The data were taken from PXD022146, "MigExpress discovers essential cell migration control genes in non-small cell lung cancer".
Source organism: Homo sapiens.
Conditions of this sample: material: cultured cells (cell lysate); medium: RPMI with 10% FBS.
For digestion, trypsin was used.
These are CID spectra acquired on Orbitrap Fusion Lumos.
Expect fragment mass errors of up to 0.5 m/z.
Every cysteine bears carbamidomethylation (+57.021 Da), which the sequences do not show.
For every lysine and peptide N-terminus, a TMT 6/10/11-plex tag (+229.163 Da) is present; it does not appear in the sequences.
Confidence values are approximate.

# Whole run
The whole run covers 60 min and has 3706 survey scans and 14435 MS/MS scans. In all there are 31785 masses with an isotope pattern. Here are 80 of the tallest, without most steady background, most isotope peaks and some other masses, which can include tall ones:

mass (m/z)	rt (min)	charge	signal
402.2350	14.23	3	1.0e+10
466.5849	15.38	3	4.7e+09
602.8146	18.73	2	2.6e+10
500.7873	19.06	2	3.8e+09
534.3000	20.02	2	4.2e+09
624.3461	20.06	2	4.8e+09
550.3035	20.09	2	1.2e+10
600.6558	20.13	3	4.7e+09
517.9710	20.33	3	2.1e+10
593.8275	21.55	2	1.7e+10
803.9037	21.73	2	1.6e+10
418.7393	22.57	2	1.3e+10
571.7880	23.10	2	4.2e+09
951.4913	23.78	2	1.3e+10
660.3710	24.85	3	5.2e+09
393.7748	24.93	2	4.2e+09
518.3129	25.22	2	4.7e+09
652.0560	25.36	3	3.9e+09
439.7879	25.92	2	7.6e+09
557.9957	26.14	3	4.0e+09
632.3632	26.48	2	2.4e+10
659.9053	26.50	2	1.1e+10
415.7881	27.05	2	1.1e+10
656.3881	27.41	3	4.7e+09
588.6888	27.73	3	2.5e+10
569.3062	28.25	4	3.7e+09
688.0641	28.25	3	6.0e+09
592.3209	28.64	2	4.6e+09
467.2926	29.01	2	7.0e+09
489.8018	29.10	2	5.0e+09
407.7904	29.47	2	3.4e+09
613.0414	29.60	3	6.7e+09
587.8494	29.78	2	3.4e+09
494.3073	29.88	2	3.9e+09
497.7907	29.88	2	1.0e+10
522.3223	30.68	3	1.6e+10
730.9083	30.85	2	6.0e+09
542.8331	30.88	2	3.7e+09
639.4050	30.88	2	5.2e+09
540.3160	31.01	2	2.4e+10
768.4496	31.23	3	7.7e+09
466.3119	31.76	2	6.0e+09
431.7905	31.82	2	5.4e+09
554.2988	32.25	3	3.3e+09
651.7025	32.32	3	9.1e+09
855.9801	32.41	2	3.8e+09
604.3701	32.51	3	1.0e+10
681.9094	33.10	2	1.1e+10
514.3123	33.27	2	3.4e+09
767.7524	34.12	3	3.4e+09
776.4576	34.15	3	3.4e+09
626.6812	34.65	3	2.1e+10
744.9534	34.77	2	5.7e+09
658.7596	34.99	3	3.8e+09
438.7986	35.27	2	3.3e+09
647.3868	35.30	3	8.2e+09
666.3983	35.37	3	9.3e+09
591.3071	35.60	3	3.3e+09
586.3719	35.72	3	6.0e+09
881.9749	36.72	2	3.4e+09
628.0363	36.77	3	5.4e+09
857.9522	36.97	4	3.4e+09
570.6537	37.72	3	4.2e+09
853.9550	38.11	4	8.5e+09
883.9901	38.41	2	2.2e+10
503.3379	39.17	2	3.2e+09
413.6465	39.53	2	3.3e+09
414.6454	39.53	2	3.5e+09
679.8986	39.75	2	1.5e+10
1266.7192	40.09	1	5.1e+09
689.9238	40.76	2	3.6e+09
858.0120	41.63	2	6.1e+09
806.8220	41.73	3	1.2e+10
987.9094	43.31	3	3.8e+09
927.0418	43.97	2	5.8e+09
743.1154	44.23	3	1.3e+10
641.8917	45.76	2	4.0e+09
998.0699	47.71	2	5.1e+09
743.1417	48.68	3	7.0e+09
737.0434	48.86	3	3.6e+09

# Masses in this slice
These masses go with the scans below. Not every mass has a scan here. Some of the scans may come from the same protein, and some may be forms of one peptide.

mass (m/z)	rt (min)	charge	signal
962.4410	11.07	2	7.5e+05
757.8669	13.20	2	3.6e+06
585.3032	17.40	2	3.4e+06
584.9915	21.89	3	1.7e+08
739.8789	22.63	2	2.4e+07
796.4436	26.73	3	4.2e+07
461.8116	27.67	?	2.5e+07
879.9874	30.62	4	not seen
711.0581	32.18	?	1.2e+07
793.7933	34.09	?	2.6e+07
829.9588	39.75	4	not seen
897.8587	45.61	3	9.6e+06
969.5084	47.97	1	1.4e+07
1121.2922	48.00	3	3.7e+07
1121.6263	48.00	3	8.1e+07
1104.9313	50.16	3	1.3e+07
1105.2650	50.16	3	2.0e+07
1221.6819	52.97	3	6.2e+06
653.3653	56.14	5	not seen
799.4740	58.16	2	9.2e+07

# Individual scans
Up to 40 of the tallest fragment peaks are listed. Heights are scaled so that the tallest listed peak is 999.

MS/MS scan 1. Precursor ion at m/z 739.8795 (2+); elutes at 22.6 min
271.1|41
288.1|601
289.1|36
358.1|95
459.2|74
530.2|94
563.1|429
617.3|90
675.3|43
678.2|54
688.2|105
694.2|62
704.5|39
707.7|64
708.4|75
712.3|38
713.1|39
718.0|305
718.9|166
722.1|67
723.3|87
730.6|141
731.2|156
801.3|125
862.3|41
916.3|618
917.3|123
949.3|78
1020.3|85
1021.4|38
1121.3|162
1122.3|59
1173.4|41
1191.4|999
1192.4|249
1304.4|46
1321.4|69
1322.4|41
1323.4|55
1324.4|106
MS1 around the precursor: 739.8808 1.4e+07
Fragment assignments: y2 +LR (288.1), y4 +CD (563.1), y5 +D (678.2), y7 +AL (862.3), y8 +S (949.3), y9 +A (1020.3), y10 +T (1121.3), b1 +Q (358.1), b2 +T (459.2), b3 +A (530.2), b4 +S (617.3), b5 +A (688.2), b6 +L (801.3), b7 +D (916.3), b9 +CD (1191.4), b10 +L (1304.4), y2-NH3 (271.1), b9-H2O (1173.4), precursor-H2O²⁺ (730.6), b7 isotope (917.3), y9 isotope (1021.4), y10 isotope (1122.3), b9 isotope (1192.4)
Shortlist:
#1 QTASALDCDLR, near certain

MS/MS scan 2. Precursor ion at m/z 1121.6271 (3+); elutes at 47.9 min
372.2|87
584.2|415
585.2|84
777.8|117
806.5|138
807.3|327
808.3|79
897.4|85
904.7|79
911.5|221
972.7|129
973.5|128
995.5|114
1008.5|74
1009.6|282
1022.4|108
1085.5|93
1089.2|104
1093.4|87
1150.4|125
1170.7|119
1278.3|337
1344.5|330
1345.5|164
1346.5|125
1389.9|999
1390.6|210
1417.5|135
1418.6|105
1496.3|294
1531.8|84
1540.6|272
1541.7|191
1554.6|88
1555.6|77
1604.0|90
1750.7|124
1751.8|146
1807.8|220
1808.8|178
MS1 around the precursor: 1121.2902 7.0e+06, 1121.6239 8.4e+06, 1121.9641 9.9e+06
Fragment assignments: y7 (807.3), y12 (1344.5), y14 +PV (1540.6), y16 +PL (1750.7), y17 +G (1807.8), y17²⁺ (904.7), y18²⁺ +H (972.7), y19²⁺ +A (1008.5), y23²⁺ (1170.7), y27²⁺ (1389.9), y29²⁺ +PD (1496.3), y30²⁺ +A (1531.8), b2 +AA (372.2), b4 +PD (584.2), b8 (1022.4), b9 +A (1093.4), b10 +G (1150.4), b13 +PVA (1417.5), b14 +H (1554.6), b14²⁺ (777.8), b15²⁺ +G (806.5), b17²⁺ +PL (911.5), b19²⁺ +PV (1009.6), b24²⁺ (1278.3), b4 isotope (585.2), y7 isotope (808.3), y12 isotope (1345.5), b13 isotope (1418.6), y14 isotope (1541.7), b14 isotope (1555.6), y16 isotope (1751.8), y17 isotope (1808.8)
Shortlist:
#1 AAPDPVLEAGPVAHGPLPVPLVLDNGSFQVR with an M+1 precursor, very likely

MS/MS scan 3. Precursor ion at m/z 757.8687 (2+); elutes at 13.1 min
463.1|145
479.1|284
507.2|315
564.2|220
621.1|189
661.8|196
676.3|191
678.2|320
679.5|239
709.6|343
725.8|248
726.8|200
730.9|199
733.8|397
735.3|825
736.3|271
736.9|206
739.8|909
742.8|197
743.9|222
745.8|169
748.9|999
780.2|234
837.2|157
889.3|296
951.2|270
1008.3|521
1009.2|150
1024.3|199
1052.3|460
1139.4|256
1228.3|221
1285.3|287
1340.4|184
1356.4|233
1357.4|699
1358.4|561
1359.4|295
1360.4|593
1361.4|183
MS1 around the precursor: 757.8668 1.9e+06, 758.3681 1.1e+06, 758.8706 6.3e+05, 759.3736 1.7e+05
Fragment assignments: y5 (463.1), y8 +PGY (780.2), y9 +G (837.2), y11 +GG (951.2), y12 +G (1008.3), y14 +GY (1228.3), b3 +GGY (507.2), b4 +G (564.2), b5 +G (621.1), b6 +G (678.2), b7 +G (735.3), b9 +PG (889.3), b10 +Y (1052.3), b11 +S (1139.4), b14 +GGS (1340.4), a3 (479.1), precursor-H2O²⁺ (748.9), b7 isotope (736.3), y12 isotope (1009.2)
Shortlist:
#1 GGYGGGGPGYSGGSR, near certain

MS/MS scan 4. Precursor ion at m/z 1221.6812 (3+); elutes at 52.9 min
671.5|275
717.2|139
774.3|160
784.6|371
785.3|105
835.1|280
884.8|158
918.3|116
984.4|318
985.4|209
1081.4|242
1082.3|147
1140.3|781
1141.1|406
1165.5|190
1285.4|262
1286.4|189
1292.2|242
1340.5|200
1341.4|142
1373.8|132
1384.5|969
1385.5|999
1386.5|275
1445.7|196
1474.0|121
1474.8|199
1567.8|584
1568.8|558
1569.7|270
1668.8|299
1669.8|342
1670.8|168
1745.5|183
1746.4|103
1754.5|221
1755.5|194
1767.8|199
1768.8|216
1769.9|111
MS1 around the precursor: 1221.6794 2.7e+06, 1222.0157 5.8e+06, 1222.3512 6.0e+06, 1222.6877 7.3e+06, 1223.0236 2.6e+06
Fragment assignments: y6 (774.3), y8 +PI (984.4), y9²⁺ +K (671.5), y11 +PE (1567.8), y11²⁺ (784.6), y12 +T (1668.8), y12²⁺ (835.1), y13 +V (1767.8), y18²⁺ (1140.3), y21²⁺ +FGV (1292.2), y24²⁺ +SNY (1474.0), b4 (717.2), b6 +SN (918.3), b7 +Y (1081.4), b9 +FG (1285.4), b10 +V (1384.5), b20²⁺ (1340.5), b22²⁺ +PI (1445.7), b27²⁺ (1745.5), y8 isotope (985.4), b7 isotope (1082.3), b9 isotope (1286.4), b10 isotope (1385.5), y11 isotope (1568.8), y12 isotope (1669.8), y13 isotope (1768.8)
Shortlist:
#1 ATWESNYFGVPLTTVVTPEKPIPIFIER, very likely

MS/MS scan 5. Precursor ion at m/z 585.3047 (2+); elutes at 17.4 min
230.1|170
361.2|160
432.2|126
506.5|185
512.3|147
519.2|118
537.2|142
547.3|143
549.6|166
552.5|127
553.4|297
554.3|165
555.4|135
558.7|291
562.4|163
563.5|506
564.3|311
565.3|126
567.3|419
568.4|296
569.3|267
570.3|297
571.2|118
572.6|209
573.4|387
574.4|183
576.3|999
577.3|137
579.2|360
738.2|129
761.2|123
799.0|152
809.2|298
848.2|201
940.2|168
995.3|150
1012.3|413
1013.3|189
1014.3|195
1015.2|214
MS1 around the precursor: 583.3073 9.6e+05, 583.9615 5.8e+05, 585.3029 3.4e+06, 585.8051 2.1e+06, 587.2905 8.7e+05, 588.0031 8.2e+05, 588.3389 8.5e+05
Fragment assignments: y6 (738.2), y7 +A (809.2), b1 +M (361.2), b2 +A (432.2), b3 +S (519.2), b5 +QN (761.2), b6 +S (848.2), b7 +F (995.3), precursor-H2O²⁺ (576.3)
Shortlist:
#1 MASQNSFR, near certain

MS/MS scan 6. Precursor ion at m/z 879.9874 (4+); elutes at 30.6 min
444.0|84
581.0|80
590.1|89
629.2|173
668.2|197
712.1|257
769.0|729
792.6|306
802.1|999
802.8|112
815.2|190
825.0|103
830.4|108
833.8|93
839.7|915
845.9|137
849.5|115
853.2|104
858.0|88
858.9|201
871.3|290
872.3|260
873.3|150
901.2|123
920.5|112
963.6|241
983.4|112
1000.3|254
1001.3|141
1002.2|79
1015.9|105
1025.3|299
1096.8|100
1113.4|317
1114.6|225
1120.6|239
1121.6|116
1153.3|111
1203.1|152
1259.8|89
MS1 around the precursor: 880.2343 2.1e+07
Fragment assignments: y4 (444.0), y6 +GQ (629.2), y8 +GE (815.2), y9 +G (872.3), y10 +Q (1000.3), y11 +L (1113.4), b13³⁺ (712.1), b15²⁺ +GN (1153.3), b15³⁺ (769.0), b16²⁺ +V (1203.1), b16³⁺ (802.1), b21³⁺ (963.6), b23³⁺ +GQ (1025.3), y16-H2O²⁺ (830.4), y16²⁺ or b17³⁺ (839.7), b11²⁺ or b20³⁺ (920.5), y9 isotope (873.3), y10 isotope (1001.3)
Shortlist:
#1 AGIPKEEVKEAYMGNVLQGGEGQAPTR, near certain

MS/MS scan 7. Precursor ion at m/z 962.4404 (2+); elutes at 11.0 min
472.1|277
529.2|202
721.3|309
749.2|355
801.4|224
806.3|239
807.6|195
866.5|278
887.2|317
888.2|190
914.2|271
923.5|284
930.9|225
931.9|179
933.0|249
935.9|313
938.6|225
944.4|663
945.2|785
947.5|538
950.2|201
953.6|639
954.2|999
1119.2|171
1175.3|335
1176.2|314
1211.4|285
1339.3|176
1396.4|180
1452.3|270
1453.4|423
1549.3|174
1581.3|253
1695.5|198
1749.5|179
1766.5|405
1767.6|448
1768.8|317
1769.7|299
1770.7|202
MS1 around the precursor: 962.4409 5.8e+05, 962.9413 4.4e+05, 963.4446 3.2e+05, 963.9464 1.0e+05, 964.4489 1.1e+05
Fragment assignments: y9 (887.2), y13 (1175.3), y16 +GGY (1452.3), b2 +NQ (472.1), b3 +G (529.2), b5 +GY (749.2), b6 +G (806.3), b8 +GS (950.2), b11 +SSS (1211.4), b17 (1749.5), a5 (721.3), precursor-H2O²⁺ (953.6), precursor-NH3²⁺ (954.2), y9 isotope (888.2), y13 isotope (1176.2)
Shortlist:
#1 NQGGYGGSSSSSSYGSGR, very likely

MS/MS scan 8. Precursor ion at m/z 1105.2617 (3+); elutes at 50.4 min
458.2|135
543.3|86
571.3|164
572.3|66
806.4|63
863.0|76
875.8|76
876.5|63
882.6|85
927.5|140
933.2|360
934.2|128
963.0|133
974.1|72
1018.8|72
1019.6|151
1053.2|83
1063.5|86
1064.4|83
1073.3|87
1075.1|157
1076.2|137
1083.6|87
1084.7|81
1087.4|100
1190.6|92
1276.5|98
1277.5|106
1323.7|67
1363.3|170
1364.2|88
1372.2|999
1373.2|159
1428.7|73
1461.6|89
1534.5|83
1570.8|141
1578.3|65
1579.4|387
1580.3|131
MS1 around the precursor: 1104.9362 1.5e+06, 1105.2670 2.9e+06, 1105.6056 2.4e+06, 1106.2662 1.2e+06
Fragment assignments: y7 (806.4), y9 +EQ (1063.5), y11 +NV (1276.5), y15²⁺ (974.1), y17²⁺ +SA (1053.2), y21²⁺ (1323.7), y21³⁺ (882.6), y22²⁺ +P (1372.2), y23²⁺ +I (1428.7), b11²⁺ (863.0), b12²⁺ +E (927.5), b13²⁺ +A (963.0), b14²⁺ +I (1019.6), b17²⁺ +NVE (1190.6), b23²⁺ (1534.5), y5-NH3 (571.3), y21-H2O³⁺ (876.5)
Shortlist:
#1 N(+0.98)NIPYFETSAKEAINVEQAFQTIAR, toss-up
#2 NN(+0.98)IPYFETSAKEAINVEQAFQTIAR, long shot
#3 NNIPYFETSAKEAINVEQAFQTIAR with an M+1 precursor, long shot
#4 NNIPYFETSAKEAIN(+0.98)VEQAFQTIAR, long shot
Deamidation and a 13C precursor both add about 1 Da.

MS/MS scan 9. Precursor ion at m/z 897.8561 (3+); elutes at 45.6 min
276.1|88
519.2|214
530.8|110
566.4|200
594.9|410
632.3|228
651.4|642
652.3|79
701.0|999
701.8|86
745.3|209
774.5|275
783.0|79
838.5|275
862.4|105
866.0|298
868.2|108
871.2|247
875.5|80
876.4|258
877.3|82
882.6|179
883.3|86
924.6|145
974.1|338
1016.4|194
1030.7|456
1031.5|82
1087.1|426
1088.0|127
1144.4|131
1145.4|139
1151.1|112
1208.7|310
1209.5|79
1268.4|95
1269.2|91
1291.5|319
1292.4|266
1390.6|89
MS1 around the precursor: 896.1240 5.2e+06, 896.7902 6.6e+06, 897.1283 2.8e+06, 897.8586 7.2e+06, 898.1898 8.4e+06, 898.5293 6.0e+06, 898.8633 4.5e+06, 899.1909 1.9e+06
Fragment assignments: y2 +TR (276.1), y5 +GAD (519.2), y6 +L (632.3), y7 +I (745.3), y10 +DGV (1016.4), y11 +Q (1144.4), y12 +F (1291.5), y13 +V (1390.6), b6²⁺ (530.8), b7²⁺ +A (566.4), b8²⁺ +G (594.9), b9²⁺ +L (651.4), b10²⁺ +V (701.0), b11²⁺ +F (774.5), b12²⁺ +Q (838.5), b14²⁺ +DG (924.6), b16²⁺ +VI (1030.7), b17²⁺ +L (1087.1), b19²⁺ +GA (1151.1), b20²⁺ +D (1208.7), y9-H2O (883.3), y19²⁺ or b15²⁺ (974.1), y12 isotope (1292.4)
Shortlist:
#1 KTGTTIAGLVFQDGVILGADTR, near certain

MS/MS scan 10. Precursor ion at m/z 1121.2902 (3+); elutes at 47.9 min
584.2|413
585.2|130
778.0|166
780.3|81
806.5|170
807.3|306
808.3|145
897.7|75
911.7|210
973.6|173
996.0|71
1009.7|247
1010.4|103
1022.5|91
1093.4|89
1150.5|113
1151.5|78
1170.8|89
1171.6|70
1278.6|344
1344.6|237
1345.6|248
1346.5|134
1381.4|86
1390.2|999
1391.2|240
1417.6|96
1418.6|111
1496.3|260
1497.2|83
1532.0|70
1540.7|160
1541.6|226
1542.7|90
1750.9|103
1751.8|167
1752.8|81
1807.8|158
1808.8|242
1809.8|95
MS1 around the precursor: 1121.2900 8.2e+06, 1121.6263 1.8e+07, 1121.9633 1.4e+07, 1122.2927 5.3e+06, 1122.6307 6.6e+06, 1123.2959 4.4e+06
Fragment assignments: y7 (807.3), y12 (1344.6), y14 +PV (1540.7), y16 +PL (1750.9), y17 +G (1807.8), y23²⁺ (1170.8), y27²⁺ (1390.2), y29²⁺ +PD (1496.3), b4 (584.2), b6 +PV (780.3), b8 +LE (1022.5), b9 +A (1093.4), b10 +G (1150.5), b13 +PVA (1417.6), b14²⁺ +H (778.0), b15²⁺ +G (806.5), b17²⁺ +PL (911.7), b19²⁺ +PV (1009.7), b24²⁺ (1278.6), b4 isotope (585.2), y7 isotope (808.3), b10 isotope (1151.5), y12 isotope (1345.6)
Shortlist:
#1 AAPDPVLEAGPVAHGPLPVPLVLDNGSFQVR, very likely

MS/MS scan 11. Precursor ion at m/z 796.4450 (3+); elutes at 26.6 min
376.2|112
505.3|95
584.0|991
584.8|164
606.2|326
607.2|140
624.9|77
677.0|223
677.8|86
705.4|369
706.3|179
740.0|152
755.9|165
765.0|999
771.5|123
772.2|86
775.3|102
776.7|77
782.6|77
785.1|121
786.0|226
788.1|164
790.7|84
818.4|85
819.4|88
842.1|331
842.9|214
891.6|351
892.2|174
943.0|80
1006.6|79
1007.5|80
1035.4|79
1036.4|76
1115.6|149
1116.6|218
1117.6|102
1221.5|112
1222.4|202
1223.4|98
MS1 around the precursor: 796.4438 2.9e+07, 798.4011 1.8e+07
Fragment assignments: y1 +K (376.2), y2 +E (505.3), y3 +T (606.2), y4 +V (705.4), y5 +I (818.4), y7 +GC (1035.4), y9 +GE (1221.5), b3 +SKT (775.3), b6²⁺ +YLD (584.0), b8²⁺ +GE (677.0), b10²⁺ +GC (785.1), b11²⁺ +I (842.1), b12²⁺ +V (891.6), b14²⁺ +TE (1006.6), precursor-H2O³⁺ (790.7), y3 isotope (607.2), y4 isotope (706.3)
Shortlist:
#1 SKTYLDGEGCIVTEK, near certain

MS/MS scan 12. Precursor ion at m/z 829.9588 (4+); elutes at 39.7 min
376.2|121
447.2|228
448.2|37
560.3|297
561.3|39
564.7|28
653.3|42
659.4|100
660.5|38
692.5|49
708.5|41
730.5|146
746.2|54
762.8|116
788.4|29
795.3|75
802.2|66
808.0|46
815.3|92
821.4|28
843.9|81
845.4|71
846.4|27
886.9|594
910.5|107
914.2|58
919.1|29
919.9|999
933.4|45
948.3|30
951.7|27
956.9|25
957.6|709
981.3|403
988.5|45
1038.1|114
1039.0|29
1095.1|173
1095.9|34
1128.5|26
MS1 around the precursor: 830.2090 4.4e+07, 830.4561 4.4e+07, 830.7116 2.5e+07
Fragment assignments: y1 +K (376.2), y2 +A (447.2), y3 +L (560.3), y4 +V (659.4), y5 +E (788.4), y6 +G (845.4), y8 +PW (1128.5), y8²⁺ (564.7), y13²⁺ (815.3), b14²⁺ (988.5), b15²⁺ +V (1038.1), b16²⁺ +N (1095.1), b16³⁺ (730.5), b19³⁺ +PWG (843.9), b20³⁺ +E (886.9), b21³⁺ +V (919.9), b22³⁺ +L (957.6), b23³⁺ +A (981.3), y2 isotope (448.2), y3 isotope (561.3), y4 isotope (660.5), y6 isotope (846.4)
Shortlist:
#1 DDKASYVAWGHSTVVNPWGEVLAK, very likely

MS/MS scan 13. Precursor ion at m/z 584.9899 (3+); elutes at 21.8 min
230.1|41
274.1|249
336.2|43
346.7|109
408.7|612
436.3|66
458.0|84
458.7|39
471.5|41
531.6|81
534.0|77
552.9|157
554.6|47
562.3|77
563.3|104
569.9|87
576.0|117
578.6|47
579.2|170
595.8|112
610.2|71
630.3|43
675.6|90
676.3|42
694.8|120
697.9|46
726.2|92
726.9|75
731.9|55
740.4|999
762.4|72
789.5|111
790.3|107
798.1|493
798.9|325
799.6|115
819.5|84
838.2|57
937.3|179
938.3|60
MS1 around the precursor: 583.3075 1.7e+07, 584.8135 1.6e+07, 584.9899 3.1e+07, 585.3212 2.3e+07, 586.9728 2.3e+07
Fragment assignments: y2 +VR (274.1), y4 +CE (563.3), y6 +FQ (838.2), y7 +V (937.3), b3²⁺ +NKD (408.7), b5²⁺ +VF (531.6), b6²⁺ +Q (595.8), b8²⁺ +CE (740.4), precursor-H2O³⁺ (579.2), y7 isotope (938.3)
Shortlist:
#1 NKDVFQCEVR, near certain

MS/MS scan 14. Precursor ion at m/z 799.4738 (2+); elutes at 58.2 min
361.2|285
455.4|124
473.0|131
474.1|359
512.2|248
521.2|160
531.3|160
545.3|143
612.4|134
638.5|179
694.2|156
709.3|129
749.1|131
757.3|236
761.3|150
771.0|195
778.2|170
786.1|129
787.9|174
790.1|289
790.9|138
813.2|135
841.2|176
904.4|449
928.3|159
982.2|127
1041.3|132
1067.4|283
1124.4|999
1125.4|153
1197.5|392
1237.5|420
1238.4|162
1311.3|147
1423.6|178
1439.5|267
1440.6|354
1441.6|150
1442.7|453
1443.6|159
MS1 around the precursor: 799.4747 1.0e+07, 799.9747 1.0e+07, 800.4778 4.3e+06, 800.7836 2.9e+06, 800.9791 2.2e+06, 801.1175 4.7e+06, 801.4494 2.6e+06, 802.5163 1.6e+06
Fragment assignments: y7 (757.3), y8 +F (904.4), y9 +Y (1067.4), y10 +G (1124.4), y11 +L (1237.5), b2 +ML (474.1), b3 +G (531.3), b4 +Y (694.2), b5 +F (841.2), b6 +S (928.3), b7 +L (1041.3), b9 +VG (1197.5), b11 +LL (1423.6), a5 (813.2), precursor-H2O²⁺ (790.1), y10 isotope (1125.4), y11 isotope (1238.4)
Shortlist:
#1 MLGYFSLVGLLR, near certain

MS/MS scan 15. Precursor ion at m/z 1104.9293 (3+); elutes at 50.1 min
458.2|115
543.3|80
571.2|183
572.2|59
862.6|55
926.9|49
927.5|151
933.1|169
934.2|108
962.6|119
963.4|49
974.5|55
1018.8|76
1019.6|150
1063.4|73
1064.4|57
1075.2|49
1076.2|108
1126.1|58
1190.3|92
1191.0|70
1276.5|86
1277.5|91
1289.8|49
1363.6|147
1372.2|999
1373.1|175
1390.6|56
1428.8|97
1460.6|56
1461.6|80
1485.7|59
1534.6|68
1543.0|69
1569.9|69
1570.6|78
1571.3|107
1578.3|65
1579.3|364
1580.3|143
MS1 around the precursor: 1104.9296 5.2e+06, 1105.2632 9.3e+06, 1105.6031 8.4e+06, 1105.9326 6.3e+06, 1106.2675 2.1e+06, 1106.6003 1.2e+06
Fragment assignments: y9 (1063.4), y11 +NV (1276.5), y13 +AI (1460.6), y22²⁺ (1372.2), y24²⁺ +NI (1485.7), b2 +NN (458.2), b3 +I (571.2), b11²⁺ (862.6), b12²⁺ +E (926.9), b13²⁺ +A (962.6), b15²⁺ +IN (1076.2), b19²⁺ (1289.8), b20²⁺ +F (1363.6), b23²⁺ +QTI (1534.6), b24²⁺ +A (1569.9), b9-H2O (1277.5), a3 (543.3), b17²⁺ or b8-H2O (1190.3), b3 isotope (572.2), y9 isotope (1064.4)
Shortlist:
#1 NNIPYFETSAKEAINVEQAFQTIAR, near certain

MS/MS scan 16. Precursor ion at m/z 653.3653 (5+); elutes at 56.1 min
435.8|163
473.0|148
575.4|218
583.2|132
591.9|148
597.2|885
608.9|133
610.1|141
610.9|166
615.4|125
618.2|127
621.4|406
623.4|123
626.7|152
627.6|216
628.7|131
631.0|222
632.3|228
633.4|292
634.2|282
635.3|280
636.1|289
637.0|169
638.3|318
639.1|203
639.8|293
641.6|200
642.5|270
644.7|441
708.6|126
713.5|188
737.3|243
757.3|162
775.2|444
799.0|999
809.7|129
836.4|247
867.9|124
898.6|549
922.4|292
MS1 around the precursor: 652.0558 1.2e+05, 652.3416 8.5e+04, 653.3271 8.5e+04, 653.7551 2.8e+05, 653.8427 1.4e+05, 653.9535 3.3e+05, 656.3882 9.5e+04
Fragment assignments: none made
Shortlist: unidentified

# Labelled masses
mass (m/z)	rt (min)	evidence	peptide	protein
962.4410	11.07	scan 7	NQGGYGGSSSSSSYGSGR	HNRNPA1 (or a close relative)
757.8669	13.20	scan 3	GGYGGGGPGYSGGSR	HNRNPA1
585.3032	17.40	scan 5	MASQNSFR	FH
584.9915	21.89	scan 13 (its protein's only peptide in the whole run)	NKDVFQCEVR	SERPINE2 (rests on one peptide)
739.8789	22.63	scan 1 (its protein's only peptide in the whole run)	QTASALDCDLR	CCDC102A (rests on one peptide)
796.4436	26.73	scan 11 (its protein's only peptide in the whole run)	SKTYLDGEGCIVTEK	POLD3 (rests on one peptide)
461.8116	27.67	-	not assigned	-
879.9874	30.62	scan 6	AGIPKEEVKEAYMGNVLQGGEGQAPTR	ACAT1
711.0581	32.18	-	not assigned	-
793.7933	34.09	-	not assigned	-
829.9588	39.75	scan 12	DDKASYVAWGHSTVVNPWGEVLAK	NIT2
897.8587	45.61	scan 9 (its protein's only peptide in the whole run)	KTGTTIAGLVFQDGVILGADTR	PSMB10 (rests on one peptide)
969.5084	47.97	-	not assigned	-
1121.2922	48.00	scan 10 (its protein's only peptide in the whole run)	AAPDPVLEAGPVAHGPLPVPLVLDNGSFQVR	ACTR5 (rests on one peptide)
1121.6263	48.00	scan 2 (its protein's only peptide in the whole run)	AAPDPVLEAGPVAHGPLPVPLVLDNGSFQVR with an M+1 precursor	ACTR5 (rests on one peptide)
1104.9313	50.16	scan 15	NNIPYFETSAKEAINVEQAFQTIAR	RAB7A
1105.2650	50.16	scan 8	N(+0.98)NIPYFETSAKEAINVEQAFQTIAR (uncertain)	RAB7A
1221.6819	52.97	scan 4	ATWESNYFGVPLTTVVTPEKPIPIFIER	ARHGAP35
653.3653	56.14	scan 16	not assigned	-
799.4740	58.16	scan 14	MLGYFSLVGLLR	EIF3L

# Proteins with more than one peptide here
- Scans 3 and 7: 2 peptides of Heterogeneous nuclear ribonucleoprotein A1 (HNRNPA1, P09651). These scans cover residues 251-265 and 353-370 of its 372 residues. 1 of the peptides could also come from a close relative.